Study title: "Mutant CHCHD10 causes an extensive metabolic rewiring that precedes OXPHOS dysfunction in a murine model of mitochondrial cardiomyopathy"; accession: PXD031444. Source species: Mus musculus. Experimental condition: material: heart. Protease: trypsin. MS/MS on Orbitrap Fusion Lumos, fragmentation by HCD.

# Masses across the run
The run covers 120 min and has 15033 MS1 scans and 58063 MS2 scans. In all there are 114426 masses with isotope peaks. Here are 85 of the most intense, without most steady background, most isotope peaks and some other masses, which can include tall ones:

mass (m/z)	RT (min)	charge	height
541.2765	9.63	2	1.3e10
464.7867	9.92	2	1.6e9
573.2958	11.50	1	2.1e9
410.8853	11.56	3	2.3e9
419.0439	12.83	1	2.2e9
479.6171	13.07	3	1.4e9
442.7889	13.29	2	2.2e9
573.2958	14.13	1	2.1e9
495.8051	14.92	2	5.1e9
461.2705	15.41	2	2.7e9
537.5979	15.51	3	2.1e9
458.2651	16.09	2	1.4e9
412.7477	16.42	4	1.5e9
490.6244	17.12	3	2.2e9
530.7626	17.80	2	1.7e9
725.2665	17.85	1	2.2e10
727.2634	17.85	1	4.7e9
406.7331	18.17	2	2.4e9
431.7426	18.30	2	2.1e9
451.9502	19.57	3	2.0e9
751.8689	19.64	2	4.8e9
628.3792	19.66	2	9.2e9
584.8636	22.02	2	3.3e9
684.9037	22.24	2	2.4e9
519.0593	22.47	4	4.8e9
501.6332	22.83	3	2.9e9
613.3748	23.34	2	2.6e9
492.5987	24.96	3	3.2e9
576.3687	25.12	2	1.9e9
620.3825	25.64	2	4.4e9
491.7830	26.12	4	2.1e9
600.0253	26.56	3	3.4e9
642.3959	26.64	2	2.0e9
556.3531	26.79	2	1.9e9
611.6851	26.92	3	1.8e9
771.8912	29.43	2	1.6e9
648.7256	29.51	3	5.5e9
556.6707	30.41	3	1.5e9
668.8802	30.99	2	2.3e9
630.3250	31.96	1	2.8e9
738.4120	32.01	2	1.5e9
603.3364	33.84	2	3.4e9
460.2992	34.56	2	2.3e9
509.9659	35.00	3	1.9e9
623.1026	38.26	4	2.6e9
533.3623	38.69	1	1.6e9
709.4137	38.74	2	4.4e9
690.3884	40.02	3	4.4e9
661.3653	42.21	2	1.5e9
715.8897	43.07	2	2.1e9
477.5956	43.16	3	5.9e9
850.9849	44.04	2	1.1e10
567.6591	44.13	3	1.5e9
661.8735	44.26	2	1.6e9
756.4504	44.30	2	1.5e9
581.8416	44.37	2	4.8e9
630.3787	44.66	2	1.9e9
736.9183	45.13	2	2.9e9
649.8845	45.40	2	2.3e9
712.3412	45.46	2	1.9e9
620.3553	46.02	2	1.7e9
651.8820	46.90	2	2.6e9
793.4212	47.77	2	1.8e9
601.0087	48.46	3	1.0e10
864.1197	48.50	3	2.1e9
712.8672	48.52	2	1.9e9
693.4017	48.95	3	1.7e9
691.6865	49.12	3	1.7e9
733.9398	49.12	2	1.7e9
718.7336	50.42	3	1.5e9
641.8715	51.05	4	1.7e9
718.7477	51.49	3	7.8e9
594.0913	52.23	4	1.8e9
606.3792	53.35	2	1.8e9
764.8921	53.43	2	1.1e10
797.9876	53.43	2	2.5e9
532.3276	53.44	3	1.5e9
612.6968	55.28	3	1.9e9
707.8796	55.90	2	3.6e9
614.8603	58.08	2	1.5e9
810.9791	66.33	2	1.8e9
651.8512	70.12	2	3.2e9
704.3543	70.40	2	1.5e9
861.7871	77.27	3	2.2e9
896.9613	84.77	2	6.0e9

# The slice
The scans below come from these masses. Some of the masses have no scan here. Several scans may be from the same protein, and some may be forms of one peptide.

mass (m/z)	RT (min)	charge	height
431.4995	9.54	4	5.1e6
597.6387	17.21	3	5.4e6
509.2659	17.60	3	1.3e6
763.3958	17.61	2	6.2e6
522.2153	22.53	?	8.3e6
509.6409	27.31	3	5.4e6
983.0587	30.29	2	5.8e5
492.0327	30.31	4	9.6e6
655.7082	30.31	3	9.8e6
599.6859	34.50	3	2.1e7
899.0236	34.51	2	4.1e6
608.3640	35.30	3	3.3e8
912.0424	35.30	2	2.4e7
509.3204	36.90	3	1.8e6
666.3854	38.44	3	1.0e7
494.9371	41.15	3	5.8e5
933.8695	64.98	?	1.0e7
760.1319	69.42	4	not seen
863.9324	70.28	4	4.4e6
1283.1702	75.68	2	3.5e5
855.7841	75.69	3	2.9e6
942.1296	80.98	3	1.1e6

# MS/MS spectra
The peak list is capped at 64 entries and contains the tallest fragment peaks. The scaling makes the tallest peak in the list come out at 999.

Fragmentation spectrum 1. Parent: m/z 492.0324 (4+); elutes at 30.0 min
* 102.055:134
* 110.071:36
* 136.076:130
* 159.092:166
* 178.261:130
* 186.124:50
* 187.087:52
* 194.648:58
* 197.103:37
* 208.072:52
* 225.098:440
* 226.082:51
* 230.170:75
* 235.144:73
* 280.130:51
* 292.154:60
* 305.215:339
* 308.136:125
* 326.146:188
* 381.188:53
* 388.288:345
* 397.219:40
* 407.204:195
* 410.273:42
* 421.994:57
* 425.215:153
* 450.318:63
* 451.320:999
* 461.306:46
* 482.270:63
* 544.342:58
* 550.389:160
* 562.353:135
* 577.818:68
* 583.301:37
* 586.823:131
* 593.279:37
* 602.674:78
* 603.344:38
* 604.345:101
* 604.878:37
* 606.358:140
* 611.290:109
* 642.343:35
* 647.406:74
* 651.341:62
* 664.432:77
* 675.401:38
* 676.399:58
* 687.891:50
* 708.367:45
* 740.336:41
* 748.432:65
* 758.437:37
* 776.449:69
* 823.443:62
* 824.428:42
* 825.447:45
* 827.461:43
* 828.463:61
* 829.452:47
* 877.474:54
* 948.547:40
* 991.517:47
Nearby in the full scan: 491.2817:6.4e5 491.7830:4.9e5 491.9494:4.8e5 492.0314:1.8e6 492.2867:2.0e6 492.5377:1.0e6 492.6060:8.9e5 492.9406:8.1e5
Shortlist:
1. SHTVWEK(tmtpro)ENVK(tmtpro) - 99%
Source protein: Myomesin-1 (Myom1, Q62234)
Peaks accounted for: 102.06 E immonium; 110.07 H immonium; 159.09 W immonium; 197.10 a2; 225.10 b2; 305.22 tag ion; 308.14 b3-H2O; 326.15 b3; 397.22 a4; 407.20 b4-H2O; 425.22 b4; 451.32 y1; 544.34 internal EK(tmtpro)-H2O; 550.39 y2; 562.35 internal EK(tmtpro); 577.82 b7-H2O²⁺; 583.30 a5; 586.82 b7²⁺; 593.28 b5-H2O; 604.88 y5-NH3²⁺; 611.29 b5; 642.34 b8-H2O²⁺; 647.41 y3-NH3; 651.34 b8²⁺; 664.43 y3; 676.40 internal K(tmtpro)EN; 708.37 b9²⁺; 740.34 b6; 748.43 internal WEK(tmtpro); 776.45 y4-NH3; 877.47 internal WEK(tmtpro)E

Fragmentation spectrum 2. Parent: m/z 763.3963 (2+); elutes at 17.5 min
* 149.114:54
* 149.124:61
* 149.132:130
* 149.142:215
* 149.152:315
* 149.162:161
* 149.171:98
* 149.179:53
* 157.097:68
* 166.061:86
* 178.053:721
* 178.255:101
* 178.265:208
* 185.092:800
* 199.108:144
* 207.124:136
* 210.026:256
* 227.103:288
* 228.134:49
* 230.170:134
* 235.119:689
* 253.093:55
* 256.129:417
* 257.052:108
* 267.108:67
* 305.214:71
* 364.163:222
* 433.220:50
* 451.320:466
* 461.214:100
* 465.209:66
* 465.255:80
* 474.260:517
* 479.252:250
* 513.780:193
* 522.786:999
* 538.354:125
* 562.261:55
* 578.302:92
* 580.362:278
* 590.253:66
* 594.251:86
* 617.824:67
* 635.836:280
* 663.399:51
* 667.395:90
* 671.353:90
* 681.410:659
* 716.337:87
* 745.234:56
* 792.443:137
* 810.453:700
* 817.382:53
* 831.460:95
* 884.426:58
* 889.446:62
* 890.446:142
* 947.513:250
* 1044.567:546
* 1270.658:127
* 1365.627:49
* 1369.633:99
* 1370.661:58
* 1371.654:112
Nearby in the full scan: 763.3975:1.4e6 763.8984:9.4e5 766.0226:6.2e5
Shortlist:
1. (ac)-AAAPEPHETEK(tmtpro) - 99%
Source protein: Cytochrome c oxidase assembly protein COX20, mitochondrial (Cox20, Q9D7J4)
Peaks accounted for: 157.10 a2; 185.09 b2; 199.11 internal PE-CO; 207.12 internal PH-CO; 227.10 internal PE; 228.13 a3; 235.12 internal PH; 256.13 b3; 267.11 internal HE; 305.21 tag ion; 364.16 internal EPH; 451.32 y1; 461.21 internal PEPH; 465.21 internal PHET; 465.26 y5-H2O²⁺; 474.26 y5²⁺; 513.78 y6-H2O²⁺; 522.79 y6²⁺; 578.30 y7-H2O²⁺; 580.36 y2; 590.25 internal PEPHE; 594.25 internal PHETE; 635.84 y8²⁺; 663.40 y3-H2O; 671.35 y9²⁺; 681.41 y3; 716.34 b7; 792.44 y4-H2O; 810.45 y4; 947.51 y5; 1044.57 y6; 1270.66 y8

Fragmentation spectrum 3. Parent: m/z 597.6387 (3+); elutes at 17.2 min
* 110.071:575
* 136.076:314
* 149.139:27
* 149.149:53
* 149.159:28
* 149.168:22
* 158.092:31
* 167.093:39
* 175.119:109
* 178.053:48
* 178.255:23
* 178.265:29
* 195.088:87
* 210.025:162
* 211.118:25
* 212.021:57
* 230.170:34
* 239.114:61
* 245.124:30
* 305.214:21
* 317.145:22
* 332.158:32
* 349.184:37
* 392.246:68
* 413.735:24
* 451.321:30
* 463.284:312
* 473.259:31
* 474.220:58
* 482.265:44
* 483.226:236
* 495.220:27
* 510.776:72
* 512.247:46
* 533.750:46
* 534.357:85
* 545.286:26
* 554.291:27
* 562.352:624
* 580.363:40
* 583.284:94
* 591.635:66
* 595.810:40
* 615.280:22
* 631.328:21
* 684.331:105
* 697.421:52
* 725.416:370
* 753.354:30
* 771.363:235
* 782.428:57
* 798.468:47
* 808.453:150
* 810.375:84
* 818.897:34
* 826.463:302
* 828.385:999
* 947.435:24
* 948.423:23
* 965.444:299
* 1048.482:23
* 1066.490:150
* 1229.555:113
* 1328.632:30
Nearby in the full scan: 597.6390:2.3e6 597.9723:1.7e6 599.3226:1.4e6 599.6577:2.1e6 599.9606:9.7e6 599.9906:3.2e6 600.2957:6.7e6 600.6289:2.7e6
Shortlist:
1. (tmtpro)-SAVYTHGSTAYSSR - 99%
Source protein: Myomesin-1 (Myom1, Q62234)
Peaks accounted for: 110.07 H immonium; 136.08 Y immonium; 158.09 y1-NH3; 167.09 internal HG-CO; 175.12 y1; 195.09 internal HG; 211.12 internal TH-CO; 239.11 internal TH; 245.12 y2-NH3; 305.21 tag ion; 317.15 internal GSTA; 332.16 y3-NH3; 349.18 y3; 392.25 b1; 463.28 b2; 473.26 b6-H2O²⁺; 474.22 y9-H2O²⁺; 482.27 b6²⁺; 483.23 y9²⁺; 495.22 y4-NH3; 510.78 b7²⁺; 512.25 y4; 533.75 y10²⁺; 534.36 a3; 545.29 b8-H2O²⁺; 554.29 b8²⁺; 562.35 b3; 583.28 y5; 591.64 p-H2O³⁺; 595.81 b9-H2O²⁺; 615.28 y11²⁺; 631.33 b10-H2O²⁺; 684.33 y6; 697.42 a4; 725.42 b4; 753.35 y7-H2O; 771.36 y7; 798.47 a5; 808.45 b5-H2O; 810.38 y8-H2O; 826.46 b5; 828.39 y8; 947.44 y9-H2O; 948.42 y9-NH3; 965.44 y9; 1048.48 y10-H2O; 1066.49 y10; 1229.56 y11; 1328.63 y12

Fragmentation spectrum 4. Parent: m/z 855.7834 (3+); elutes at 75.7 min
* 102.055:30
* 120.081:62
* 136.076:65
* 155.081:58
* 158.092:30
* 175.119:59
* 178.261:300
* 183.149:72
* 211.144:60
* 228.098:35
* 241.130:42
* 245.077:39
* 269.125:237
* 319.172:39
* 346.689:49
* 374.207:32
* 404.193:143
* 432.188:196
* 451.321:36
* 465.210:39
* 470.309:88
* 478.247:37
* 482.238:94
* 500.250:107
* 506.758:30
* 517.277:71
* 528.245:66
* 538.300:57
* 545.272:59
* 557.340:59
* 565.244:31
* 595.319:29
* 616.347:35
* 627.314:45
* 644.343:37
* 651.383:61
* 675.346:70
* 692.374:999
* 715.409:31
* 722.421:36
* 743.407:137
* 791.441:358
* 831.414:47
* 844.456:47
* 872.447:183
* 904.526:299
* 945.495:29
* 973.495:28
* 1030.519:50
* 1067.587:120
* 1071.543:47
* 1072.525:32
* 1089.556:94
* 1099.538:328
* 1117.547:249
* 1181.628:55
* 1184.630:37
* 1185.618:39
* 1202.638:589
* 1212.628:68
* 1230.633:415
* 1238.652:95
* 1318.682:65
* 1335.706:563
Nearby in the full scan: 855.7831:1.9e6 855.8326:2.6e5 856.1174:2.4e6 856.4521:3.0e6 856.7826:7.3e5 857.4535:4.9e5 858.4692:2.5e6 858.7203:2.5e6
Shortlist:
1. RSLLSGEETGSLPGNYLVPIYSGR - 99%
Source protein: Myomesin-1 (Myom1, Q62234)
Peaks accounted for: 102.06 E immonium; 136.08 Y immonium; 155.08 internal PG; 158.09 y1-NH3; 175.12 y1; 183.15 internal LP-CO; 211.14 internal LP; 269.13 internal PGN; 319.17 y3; 346.69 y6²⁺; 374.21 internal PIY; 432.19 internal PGNY; 465.21 y4-NH3; 470.31 b4; 478.25 b9-H2O²⁺; 482.24 y4; 506.76 b10-H2O²⁺; 545.27 internal PGNYL; 557.34 b5; 595.32 y5; 644.34 internal PGNYLV; 675.35 y6-NH3; 692.37 y6; 715.41 a7; 743.41 b7; 791.44 y7; 831.41 b16²⁺; 844.46 a8; 872.45 b8; 904.53 y8; 945.50 a9; 973.50 b9; 1030.52 b10; 1067.59 y9; 1089.56 a11; 1099.54 b11-H2O; 1117.55 b11; 1181.63 y10; 1202.64 a12; 1212.63 b12-H2O; 1230.63 b12; 1238.65 y11; 1318.68 y12-NH3; 1335.71 y12

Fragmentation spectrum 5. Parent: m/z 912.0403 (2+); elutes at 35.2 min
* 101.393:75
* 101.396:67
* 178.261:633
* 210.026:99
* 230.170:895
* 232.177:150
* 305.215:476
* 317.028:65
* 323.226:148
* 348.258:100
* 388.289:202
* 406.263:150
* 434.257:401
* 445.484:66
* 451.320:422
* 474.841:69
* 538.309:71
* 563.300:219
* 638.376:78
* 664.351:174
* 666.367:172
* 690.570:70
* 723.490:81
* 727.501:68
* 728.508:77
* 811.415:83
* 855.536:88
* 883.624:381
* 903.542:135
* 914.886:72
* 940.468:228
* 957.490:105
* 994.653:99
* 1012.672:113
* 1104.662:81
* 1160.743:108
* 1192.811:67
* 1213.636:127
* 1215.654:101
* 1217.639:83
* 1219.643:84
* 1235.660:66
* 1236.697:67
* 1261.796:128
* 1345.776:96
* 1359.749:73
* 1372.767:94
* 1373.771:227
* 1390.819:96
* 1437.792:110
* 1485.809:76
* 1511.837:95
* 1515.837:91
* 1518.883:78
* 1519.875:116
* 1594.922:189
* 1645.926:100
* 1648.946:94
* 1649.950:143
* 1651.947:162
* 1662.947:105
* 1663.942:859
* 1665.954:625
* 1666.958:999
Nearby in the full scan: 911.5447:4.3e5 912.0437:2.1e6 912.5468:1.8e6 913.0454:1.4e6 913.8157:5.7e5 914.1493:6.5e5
Shortlist:
1. (tmtpro)-EETFEK(tmtpro)K(tmtpro) - 99%
Source protein: Myomesin-1 (Myom1, Q62234)
Peaks accounted for: 305.22 tag ion; 406.26 a1; 434.26 b1; 451.32 y1; 563.30 b2; 664.35 b3; 811.42 b4; 883.62 y2; 903.54 p-NH3²⁺; 940.47 b5; 994.65 y3-H2O; 1012.67 y3; 1372.77 b6

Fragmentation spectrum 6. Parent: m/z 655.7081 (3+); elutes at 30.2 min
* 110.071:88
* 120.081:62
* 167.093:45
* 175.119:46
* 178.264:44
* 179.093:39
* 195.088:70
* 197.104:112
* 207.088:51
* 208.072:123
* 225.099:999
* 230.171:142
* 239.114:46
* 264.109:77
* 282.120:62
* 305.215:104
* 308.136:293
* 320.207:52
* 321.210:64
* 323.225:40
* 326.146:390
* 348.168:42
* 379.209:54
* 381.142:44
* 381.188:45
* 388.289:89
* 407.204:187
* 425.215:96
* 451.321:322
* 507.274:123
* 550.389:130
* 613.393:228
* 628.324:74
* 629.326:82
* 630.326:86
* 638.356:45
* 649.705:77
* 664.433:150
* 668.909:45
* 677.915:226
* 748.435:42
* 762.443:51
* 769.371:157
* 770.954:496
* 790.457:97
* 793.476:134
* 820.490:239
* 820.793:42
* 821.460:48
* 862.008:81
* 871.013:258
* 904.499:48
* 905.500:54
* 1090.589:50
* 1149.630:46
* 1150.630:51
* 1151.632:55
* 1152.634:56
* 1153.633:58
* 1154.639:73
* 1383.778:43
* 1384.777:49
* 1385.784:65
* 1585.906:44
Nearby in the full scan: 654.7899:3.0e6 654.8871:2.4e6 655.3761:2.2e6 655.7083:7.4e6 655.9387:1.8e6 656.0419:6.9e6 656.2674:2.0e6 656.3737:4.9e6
Same neutral mass as scan 1, at another charge and at about the same time. The peaks in common include that scan's b2, b3, b4, y1, y2 and y3.
Shortlist:
1. SHTVWEK(tmtpro)ENVK(tmtpro) - 99%
Source protein: Myomesin-1 (Myom1, Q62234)
Peaks accounted for: 110.07 H immonium; 197.10 a2; 207.09 b2-H2O; 225.10 b2; 239.11 internal HT; 305.22 tag ion; 308.14 b3-H2O; 326.15 b3; 407.20 b4-H2O; 425.22 b4; 451.32 y1; 550.39 y2; 613.39 y5²⁺; 649.71 p-H2O³⁺; 664.43 y3; 668.91 y6-H2O²⁺; 677.92 y6²⁺; 748.44 internal WEK(tmtpro); 762.44 y7-NH3²⁺; 770.95 y7²⁺; 793.48 y4; 820.49 y8²⁺; 862.01 y9-H2O²⁺; 871.01 y9²⁺; 1154.64 b7-H2O

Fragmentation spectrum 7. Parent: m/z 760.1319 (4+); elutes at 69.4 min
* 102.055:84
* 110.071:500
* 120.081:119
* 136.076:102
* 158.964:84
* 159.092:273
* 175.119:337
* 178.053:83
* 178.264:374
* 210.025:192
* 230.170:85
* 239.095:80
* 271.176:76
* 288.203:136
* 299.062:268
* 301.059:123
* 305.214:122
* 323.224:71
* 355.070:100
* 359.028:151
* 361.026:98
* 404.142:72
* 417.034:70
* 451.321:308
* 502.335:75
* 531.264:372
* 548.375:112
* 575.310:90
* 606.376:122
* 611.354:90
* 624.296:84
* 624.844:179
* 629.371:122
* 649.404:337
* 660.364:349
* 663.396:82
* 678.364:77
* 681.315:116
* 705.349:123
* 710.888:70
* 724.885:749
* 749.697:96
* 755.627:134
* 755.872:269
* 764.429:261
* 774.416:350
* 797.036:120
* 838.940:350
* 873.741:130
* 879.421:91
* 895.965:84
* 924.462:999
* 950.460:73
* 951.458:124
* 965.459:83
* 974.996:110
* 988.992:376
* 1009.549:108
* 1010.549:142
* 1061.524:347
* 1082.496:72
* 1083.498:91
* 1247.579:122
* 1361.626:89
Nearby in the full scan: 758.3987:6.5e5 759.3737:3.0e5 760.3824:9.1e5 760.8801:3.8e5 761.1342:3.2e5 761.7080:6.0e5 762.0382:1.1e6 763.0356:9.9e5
Shortlist:
1. (tmtpro)-GRQYPWGVAEVENGEHC(cam)DFTILR - 99%
Source protein: Septin-7 (Septin7, O55131)
Peaks accounted for: 102.06 E immonium; 110.07 H immonium; 120.08 F immonium; 136.08 Y immonium; 159.09 W immonium; 175.12 y1; 271.18 y2-NH3; 288.20 y2; 305.21 tag ion; 502.34 y4; 531.26 y8²⁺; 575.31 b7²⁺; 624.30 y10²⁺; 624.84 b8²⁺; 629.37 b3-NH3; 649.40 y5; 660.36 b9²⁺; 681.32 y11²⁺; 705.35 b16³⁺; 724.89 b10²⁺; 755.63 p-H2O⁴⁺; 755.87 p-NH3⁴⁺; 764.43 y6; 774.42 b11²⁺; 797.04 b18³⁺; 838.94 b12²⁺; 895.97 b13²⁺; 924.46 y7; 988.99 b15²⁺; 1061.52 y8; 1247.58 y10; 1361.63 y11

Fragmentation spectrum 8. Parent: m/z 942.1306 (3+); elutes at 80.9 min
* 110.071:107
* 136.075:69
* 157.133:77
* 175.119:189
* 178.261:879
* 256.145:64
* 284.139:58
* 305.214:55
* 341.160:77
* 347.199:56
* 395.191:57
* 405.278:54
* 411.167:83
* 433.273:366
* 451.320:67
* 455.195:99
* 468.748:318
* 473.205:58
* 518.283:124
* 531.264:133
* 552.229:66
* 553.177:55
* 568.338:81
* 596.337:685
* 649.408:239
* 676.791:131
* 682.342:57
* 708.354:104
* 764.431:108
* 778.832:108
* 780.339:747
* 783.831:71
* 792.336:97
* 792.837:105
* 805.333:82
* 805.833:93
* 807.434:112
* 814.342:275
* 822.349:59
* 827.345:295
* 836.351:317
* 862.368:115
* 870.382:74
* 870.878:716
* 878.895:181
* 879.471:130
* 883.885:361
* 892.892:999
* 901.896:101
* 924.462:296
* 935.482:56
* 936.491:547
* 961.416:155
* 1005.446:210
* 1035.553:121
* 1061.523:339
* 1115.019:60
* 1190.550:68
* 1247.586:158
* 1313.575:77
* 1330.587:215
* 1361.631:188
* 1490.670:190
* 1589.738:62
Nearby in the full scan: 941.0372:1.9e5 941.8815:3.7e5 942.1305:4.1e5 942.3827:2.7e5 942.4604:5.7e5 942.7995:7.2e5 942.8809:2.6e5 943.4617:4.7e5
Relative to scan 7, the neutral mass is about 213.13 Da lighter. The peaks in common include scan 7's y1, y5, y6, y7, y8, y8²⁺, y10 and y11.
Shortlist:
1. (tmtpro)-QYPWGVAEVENGEHC(cam)DFTILR - 99%
Source protein: Septin-7 (Septin7, O55131)
Peaks accounted for: 110.07 H immonium; 136.08 Y immonium; 175.12 y1; 305.21 tag ion; 341.16 internal PWG; 405.28 a1; 433.27 b1; 531.26 y8²⁺; 568.34 a2; 596.34 b2; 649.41 y5; 764.43 y6; 879.47 b4; 924.46 y7; 936.49 b5; 1035.55 b6; 1061.52 y8; 1115.02 y19²⁺; 1247.59 y10; 1361.63 y11; 1490.67 y12; 1589.74 y13

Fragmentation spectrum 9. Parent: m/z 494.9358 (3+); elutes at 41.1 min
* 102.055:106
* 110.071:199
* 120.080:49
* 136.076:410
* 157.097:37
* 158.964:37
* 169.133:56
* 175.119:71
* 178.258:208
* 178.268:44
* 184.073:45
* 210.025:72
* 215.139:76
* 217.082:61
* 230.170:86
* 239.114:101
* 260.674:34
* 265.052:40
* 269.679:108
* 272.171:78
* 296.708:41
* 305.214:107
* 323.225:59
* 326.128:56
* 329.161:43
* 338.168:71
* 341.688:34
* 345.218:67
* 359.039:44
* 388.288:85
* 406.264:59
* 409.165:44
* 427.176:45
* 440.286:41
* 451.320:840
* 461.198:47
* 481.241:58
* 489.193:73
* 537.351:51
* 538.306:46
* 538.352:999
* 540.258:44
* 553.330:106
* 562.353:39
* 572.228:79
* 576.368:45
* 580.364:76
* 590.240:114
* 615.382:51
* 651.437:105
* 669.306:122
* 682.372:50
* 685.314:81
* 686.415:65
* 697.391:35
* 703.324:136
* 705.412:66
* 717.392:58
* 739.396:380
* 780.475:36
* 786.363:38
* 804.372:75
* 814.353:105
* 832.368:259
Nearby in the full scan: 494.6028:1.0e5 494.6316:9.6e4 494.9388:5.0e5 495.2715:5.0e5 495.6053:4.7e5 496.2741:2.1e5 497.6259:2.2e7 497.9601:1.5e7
Shortlist:
1. YGMHTLEISK(tmtpro) - 99%
Source protein: Myomesin-1 (Myom1, Q62234)
Peaks accounted for: 102.06 E immonium; 110.07 H immonium; 136.08 Y immonium; 215.14 internal TL; 239.11 internal HT; 260.67 y2-H2O²⁺; 269.68 y2²⁺; 305.21 tag ion; 326.13 internal GMH; 427.18 internal GMHT; 451.32 y1; 461.20 a4; 481.24 internal HTLE; 489.19 b4; 538.35 y2; 572.23 b5-H2O; 590.24 b5; 651.44 y3; 685.31 b6-H2O; 703.32 b6; 780.48 y4; 804.37 a7; 814.35 b7-H2O; 832.37 b7

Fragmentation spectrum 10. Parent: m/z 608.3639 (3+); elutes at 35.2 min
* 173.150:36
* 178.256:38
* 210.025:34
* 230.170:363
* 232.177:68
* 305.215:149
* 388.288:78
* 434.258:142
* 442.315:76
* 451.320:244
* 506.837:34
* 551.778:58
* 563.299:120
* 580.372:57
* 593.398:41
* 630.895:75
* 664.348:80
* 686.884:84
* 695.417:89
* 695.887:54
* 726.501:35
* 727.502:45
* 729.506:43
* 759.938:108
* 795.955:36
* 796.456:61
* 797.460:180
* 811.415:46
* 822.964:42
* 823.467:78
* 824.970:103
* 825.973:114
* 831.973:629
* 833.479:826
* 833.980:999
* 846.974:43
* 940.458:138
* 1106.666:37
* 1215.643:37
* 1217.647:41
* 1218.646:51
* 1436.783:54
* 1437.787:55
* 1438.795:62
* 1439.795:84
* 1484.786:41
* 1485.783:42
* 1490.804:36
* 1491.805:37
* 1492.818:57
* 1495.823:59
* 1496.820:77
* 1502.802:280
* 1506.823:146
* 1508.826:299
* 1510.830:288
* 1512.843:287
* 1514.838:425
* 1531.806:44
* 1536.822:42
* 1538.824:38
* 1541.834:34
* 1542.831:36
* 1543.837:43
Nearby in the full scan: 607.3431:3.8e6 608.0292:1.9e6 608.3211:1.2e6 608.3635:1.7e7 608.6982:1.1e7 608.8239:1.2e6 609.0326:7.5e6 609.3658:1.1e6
Same neutral mass as scan 5, in a different charge state and at about the same time. The peaks in common include scan 5's b1, b2, b3, b4, b5 and y1.
Shortlist:
1. (tmtpro)-EETFEK(tmtpro)K(tmtpro) - 90%
Source protein: Myomesin-1 (Myom1, Q62234)
Peaks accounted for: 305.22 tag ion; 434.26 b1; 442.32 y2²⁺; 451.32 y1; 506.84 y3²⁺; 563.30 b2; 580.37 y4²⁺; 630.90 y5²⁺; 664.35 b3; 686.88 b6²⁺; 695.42 y6²⁺; 811.42 b4; 940.46 b5

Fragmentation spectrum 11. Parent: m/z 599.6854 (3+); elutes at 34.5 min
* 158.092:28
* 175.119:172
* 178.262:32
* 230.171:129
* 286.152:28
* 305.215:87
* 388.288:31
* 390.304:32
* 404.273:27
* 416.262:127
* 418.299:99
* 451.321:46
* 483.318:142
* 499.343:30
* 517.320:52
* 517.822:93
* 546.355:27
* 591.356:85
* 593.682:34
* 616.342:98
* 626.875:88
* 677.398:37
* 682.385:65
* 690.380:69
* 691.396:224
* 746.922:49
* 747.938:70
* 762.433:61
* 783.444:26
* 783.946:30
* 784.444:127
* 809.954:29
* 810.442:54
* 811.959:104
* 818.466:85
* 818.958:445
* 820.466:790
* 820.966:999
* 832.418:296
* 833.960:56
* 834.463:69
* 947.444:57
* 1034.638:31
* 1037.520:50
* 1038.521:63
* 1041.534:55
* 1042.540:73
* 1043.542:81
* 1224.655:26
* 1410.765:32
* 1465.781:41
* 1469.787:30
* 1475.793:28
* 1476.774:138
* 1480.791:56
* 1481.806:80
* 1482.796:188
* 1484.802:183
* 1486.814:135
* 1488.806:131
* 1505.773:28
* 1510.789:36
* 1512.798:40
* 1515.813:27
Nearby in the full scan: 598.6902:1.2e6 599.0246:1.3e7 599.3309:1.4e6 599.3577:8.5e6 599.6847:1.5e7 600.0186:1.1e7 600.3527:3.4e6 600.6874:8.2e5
Shortlist:
1. (tmtpro)-LK(tmtpro)DSEAELQR - 99%
Source protein: Septin-7 (Septin7, O55131)
Peaks accounted for: 158.09 y1-NH3; 175.12 y1; 286.15 y2-NH3; 305.22 tag ion; 390.30 a1; 416.26 y3; 418.30 b1; 483.32 b3²⁺; 591.36 b5²⁺; 593.68 p-H2O³⁺; 616.34 y5; 626.88 b6²⁺; 682.39 b7-H2O²⁺; 690.38 y9²⁺; 691.40 b7²⁺; 747.94 b8²⁺; 832.42 y7; 947.44 y8

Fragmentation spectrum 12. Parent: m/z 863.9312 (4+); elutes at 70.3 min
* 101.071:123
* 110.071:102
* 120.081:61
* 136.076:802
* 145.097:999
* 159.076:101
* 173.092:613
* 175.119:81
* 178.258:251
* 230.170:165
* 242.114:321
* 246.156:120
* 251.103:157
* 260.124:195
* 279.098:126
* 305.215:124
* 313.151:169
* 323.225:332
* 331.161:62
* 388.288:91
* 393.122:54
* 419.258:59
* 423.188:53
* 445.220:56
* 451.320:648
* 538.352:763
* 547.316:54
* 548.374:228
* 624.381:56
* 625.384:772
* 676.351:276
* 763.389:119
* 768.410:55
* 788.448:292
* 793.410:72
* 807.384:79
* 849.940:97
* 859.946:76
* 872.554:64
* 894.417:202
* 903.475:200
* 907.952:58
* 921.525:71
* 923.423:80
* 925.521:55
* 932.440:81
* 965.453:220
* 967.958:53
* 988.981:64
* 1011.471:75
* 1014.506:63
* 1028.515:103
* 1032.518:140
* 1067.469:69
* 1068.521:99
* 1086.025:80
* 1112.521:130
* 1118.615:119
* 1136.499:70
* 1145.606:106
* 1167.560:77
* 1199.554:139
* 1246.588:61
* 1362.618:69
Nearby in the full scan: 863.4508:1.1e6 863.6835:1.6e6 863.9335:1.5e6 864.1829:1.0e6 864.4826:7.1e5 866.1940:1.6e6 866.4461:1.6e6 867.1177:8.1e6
Shortlist:
1. (tmtpro)-TASAYDYGYSHGLTDSSLLLEDYSSK(tmtpro) with an M+1 precursor - 90%
Source protein: Myomesin-1 (Myom1, Q62234)
Peaks accounted for: 110.07 H immonium; 136.08 Y immonium; 305.22 tag ion; 451.32 y1; 538.35 y2; 625.38 y3; 788.45 y4; 903.48 y5; 1014.51 y6-H2O; 1032.52 y6; 1145.61 y7

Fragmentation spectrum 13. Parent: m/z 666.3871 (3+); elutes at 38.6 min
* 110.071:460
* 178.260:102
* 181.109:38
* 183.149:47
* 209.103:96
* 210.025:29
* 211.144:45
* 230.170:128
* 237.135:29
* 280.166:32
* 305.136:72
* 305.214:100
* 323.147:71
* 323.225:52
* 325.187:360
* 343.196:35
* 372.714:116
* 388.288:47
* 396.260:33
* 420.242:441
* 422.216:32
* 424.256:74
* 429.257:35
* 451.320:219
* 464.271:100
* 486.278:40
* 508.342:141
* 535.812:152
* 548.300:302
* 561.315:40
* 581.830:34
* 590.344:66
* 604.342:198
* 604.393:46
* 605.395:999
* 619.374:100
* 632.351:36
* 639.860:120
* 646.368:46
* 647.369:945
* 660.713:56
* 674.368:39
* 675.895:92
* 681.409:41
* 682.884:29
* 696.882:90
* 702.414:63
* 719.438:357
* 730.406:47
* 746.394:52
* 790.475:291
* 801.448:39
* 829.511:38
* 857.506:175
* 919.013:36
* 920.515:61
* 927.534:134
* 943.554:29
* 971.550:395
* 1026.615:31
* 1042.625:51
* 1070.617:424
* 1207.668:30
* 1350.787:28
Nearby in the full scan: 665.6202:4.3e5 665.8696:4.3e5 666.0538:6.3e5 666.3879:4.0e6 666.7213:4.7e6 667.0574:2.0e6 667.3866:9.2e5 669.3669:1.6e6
Shortlist:
1. (tmtpro)-N(deam)QVPINVHANPGK(tmtpro) - 99%
Source protein: Myomesin-1 (Myom1, Q62234)
Peaks accounted for: 110.07 H immonium; 181.11 internal HA-CO; 183.15 internal PI-CO; 209.10 internal HA; 211.14 internal PI; 237.14 internal VH; 305.21 tag ion; 323.15 internal HAN; 325.19 internal QVP; 420.24 b1; 422.22 internal NVHA; 424.26 internal VPIN; 451.32 y1; 464.27 y6²⁺; 508.34 y2; 548.30 b2; 561.32 internal PINVH; 604.34 b8²⁺; 605.40 y3; 619.37 a3; 632.35 internal PINVHA; 639.86 b9²⁺; 647.37 b3; 660.71 p-NH3³⁺; 675.90 y10²⁺; 696.88 b10²⁺; 702.41 y4-NH3; 719.44 y4; 790.48 y5; 829.51 a5; 857.51 b5; 927.53 y6; 943.55 a6; 971.55 b6; 1042.63 a7; 1070.62 b7; 1207.67 b8; 1350.79 y10

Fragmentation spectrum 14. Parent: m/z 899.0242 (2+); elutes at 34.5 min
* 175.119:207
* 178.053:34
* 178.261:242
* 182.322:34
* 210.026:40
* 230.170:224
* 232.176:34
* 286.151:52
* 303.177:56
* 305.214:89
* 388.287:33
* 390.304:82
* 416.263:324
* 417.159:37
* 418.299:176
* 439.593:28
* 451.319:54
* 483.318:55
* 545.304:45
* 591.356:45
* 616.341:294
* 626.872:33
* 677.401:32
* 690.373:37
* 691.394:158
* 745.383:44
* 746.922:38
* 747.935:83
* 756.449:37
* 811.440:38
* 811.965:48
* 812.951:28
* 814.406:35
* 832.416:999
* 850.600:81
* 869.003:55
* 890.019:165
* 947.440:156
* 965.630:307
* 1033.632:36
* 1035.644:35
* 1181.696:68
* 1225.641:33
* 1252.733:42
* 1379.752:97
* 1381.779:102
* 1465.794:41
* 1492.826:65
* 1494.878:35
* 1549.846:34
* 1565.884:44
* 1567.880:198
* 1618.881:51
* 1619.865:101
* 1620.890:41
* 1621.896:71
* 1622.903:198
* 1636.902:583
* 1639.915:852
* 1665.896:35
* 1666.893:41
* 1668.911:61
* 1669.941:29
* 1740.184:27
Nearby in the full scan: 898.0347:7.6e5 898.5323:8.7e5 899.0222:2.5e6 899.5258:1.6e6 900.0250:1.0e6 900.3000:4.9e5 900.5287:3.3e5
The same neutral mass as scan 11, at another charge and at about the same time. The peaks in common include that scan's b7²⁺, b8²⁺, y1, y3, y5, y7, y8 and y9²⁺.
Shortlist:
1. (tmtpro)-LK(tmtpro)DSEAELQR - 99%
Source protein: Septin-7 (Septin7, O55131)
Peaks accounted for: 175.12 y1; 286.15 y2-NH3; 303.18 y2; 305.21 tag ion; 390.30 a1; 416.26 y3; 417.16 internal SEAE; 418.30 b1; 545.30 y4; 591.36 b5²⁺; 616.34 y5; 626.87 b6²⁺; 690.37 y9²⁺; 691.39 b7²⁺; 745.38 y6; 747.94 b8²⁺; 811.97 b9²⁺; 814.41 y7-H2O; 832.42 y7; 850.60 b2; 890.02 p-H2O²⁺; 947.44 y8; 965.63 b3; 1181.70 b5; 1252.73 b6; 1379.75 y9; 1381.78 b7; 1494.88 b8

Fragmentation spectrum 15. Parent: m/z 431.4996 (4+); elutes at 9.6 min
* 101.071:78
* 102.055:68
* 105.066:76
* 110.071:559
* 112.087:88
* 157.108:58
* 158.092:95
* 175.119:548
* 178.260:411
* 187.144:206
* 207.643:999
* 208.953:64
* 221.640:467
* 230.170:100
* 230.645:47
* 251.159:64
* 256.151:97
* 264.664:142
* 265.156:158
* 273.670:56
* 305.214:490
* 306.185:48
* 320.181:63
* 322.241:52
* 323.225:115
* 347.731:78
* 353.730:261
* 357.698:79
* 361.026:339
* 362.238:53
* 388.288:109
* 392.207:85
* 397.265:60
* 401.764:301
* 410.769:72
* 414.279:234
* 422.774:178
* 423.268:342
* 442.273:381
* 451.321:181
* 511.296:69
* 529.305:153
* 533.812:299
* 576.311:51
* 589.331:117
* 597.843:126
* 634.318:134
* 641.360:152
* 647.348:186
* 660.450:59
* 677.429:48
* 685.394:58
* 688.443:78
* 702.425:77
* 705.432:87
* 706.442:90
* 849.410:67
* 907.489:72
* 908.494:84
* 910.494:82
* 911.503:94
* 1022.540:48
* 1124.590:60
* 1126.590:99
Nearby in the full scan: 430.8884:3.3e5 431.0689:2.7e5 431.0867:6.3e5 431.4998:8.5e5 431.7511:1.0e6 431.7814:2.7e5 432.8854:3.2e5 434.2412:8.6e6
Shortlist:
1. (tmtpro)-HSQGSEVSRK(tmtpro) - 99%
Source protein: Myomesin-1 (Myom1, Q62234)
Peaks accounted for: 101.07 Q immonium; 102.06 E immonium; 110.07 H immonium; 112.09 R-NH3 immonium; 221.64 b1²⁺; 256.15 b2-H2O²⁺; 265.16 b2²⁺; 305.21 tag ion; 320.18 b3-H2O²⁺; 347.73 y3²⁺; 357.70 b4²⁺; 392.21 b5-H2O²⁺; 397.27 y4²⁺; 414.28 a1; 442.27 b1; 451.32 y1; 511.30 b2-H2O; 529.31 b2; 533.81 y7²⁺; 589.33 y8-NH3²⁺; 597.84 y8²⁺; 641.36 y9²⁺; 677.43 y3-NH3

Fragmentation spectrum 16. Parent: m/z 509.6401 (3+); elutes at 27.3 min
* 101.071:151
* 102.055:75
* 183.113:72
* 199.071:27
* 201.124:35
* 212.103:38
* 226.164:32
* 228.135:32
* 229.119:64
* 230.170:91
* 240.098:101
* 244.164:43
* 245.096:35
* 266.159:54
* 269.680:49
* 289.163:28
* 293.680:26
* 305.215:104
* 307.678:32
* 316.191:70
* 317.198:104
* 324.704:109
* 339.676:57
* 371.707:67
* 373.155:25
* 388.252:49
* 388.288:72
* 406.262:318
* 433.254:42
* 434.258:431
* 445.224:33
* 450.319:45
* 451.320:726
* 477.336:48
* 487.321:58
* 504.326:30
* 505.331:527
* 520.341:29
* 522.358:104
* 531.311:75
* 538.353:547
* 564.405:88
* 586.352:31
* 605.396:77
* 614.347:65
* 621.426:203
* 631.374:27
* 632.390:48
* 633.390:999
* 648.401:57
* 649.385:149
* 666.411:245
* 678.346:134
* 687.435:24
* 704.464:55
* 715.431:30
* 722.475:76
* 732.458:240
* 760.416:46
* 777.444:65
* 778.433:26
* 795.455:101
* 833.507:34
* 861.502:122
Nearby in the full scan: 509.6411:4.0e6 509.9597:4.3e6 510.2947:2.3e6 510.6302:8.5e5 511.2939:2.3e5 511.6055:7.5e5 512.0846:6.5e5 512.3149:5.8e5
Shortlist:
1. (tmtpro)-TVQVEQSK(tmtpro) - 99%
Source protein: Septin-7 (Septin7, O55131)
Peaks accounted for: 101.07 Q immonium; 102.06 E immonium; 201.12 internal VE-CO; 226.16 y1²⁺; 228.14 internal VQ; 229.12 internal VE; 269.68 y2²⁺; 305.22 tag ion; 324.70 y3-H2O²⁺; 406.26 b1; 451.32 y1; 477.34 a2; 487.32 b2-H2O; 505.33 b2; 520.34 y2-H2O; 538.35 y2; 605.40 a3; 633.39 b3; 648.40 y3-H2O; 649.39 y3-NH3; 666.41 y3; 704.46 a4; 715.43 b4-NH3; 732.46 b4; 777.44 y4-H2O; 778.43 y4-NH3; 795.46 y4; 833.51 a5; 861.50 b5

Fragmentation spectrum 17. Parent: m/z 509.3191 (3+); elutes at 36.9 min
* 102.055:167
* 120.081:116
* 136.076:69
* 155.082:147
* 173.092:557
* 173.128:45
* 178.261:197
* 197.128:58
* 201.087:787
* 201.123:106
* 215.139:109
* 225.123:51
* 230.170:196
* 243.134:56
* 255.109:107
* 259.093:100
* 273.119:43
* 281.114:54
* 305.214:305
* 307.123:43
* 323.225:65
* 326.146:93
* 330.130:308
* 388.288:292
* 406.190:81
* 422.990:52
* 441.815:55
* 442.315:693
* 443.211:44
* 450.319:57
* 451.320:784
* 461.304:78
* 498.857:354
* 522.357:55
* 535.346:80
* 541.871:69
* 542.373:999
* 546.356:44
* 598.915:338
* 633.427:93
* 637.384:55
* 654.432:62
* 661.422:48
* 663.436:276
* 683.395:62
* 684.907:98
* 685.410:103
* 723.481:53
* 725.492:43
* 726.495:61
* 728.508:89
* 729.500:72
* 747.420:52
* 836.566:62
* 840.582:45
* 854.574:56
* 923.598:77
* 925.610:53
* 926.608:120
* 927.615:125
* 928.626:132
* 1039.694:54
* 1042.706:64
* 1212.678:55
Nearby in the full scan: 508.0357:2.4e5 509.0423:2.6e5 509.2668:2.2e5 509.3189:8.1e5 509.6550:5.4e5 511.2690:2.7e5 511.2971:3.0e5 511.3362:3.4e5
Shortlist:
1. AEELSLK(tmtpro)K(tmtpro) - 99%
Source protein: Myomesin-1 (Myom1, Q62234)
Peaks accounted for: 102.06 E immonium; 173.09 a2; 173.13 internal LS-CO; 201.09 b2; 201.12 internal LS; 215.14 internal EL-CO; 225.12 internal EL-H2O; 243.13 internal EL; 259.09 internal EE; 305.21 tag ion; 330.13 b3; 442.32 y2²⁺; 443.21 b4; 451.32 y1; 498.86 y3²⁺; 542.37 y4²⁺; 598.92 y5²⁺; 633.43 internal SLK(tmtpro); 654.43 y6-H2O²⁺; 663.44 y6²⁺

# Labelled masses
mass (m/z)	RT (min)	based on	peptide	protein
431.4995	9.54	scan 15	(tmtpro)-HSQGSEVSRK(tmtpro)	Myom1
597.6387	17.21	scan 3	(tmtpro)-SAVYTHGSTAYSSR	Myom1
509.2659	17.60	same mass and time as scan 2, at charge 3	(ac)-AAAPEPHETEK(tmtpro)	Cox20
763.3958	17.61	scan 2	(ac)-AAAPEPHETEK(tmtpro)	Cox20
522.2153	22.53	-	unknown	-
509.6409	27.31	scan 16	(tmtpro)-TVQVEQSK(tmtpro)	Septin7
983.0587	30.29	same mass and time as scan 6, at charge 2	SHTVWEK(tmtpro)ENVK(tmtpro)	Myom1
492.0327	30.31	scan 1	SHTVWEK(tmtpro)ENVK(tmtpro)	Myom1
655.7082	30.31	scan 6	SHTVWEK(tmtpro)ENVK(tmtpro)	Myom1
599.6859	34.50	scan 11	(tmtpro)-LK(tmtpro)DSEAELQR	Septin7
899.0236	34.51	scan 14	(tmtpro)-LK(tmtpro)DSEAELQR	Septin7
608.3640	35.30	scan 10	(tmtpro)-EETFEK(tmtpro)K(tmtpro)	Myom1
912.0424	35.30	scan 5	(tmtpro)-EETFEK(tmtpro)K(tmtpro)	Myom1
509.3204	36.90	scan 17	AEELSLK(tmtpro)K(tmtpro)	Myom1
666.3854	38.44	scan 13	(tmtpro)-N(deam)QVPINVHANPGK(tmtpro)	Myom1
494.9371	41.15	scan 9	YGMHTLEISK(tmtpro)	Myom1
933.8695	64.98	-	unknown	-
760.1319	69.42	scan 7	(tmtpro)-GRQYPWGVAEVENGEHC(cam)DFTILR	Septin7
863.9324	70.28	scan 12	(tmtpro)-TASAYDYGYSHGLTDSSLLLEDYSSK(tmtpro) with an M+1 precursor	Myom1
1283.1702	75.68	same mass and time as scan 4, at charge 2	RSLLSGEETGSLPGNYLVPIYSGR	Myom1
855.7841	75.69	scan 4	RSLLSGEETGSLPGNYLVPIYSGR	Myom1
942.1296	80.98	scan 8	(tmtpro)-QYPWGVAEVENGEHC(cam)DFTILR	Septin7

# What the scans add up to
- Scans 1, 3, 4, 5, 6, 9, 10, 12, 13, 15 and 17: 9 peptides of Myomesin-1 (Myom1, Q62234). These scans cover residues 36-49, 87-122, 132-155, 214-220, 230-237, 266-276, 294-306 and 313-322 of its 1667 residues.
- Scans 7, 8, 11, 14 and 16: 4 peptides of Septin-7 (Septin7, O55131). These scans cover residues 89-96, 263-285 and 371-380 of its 436 residues.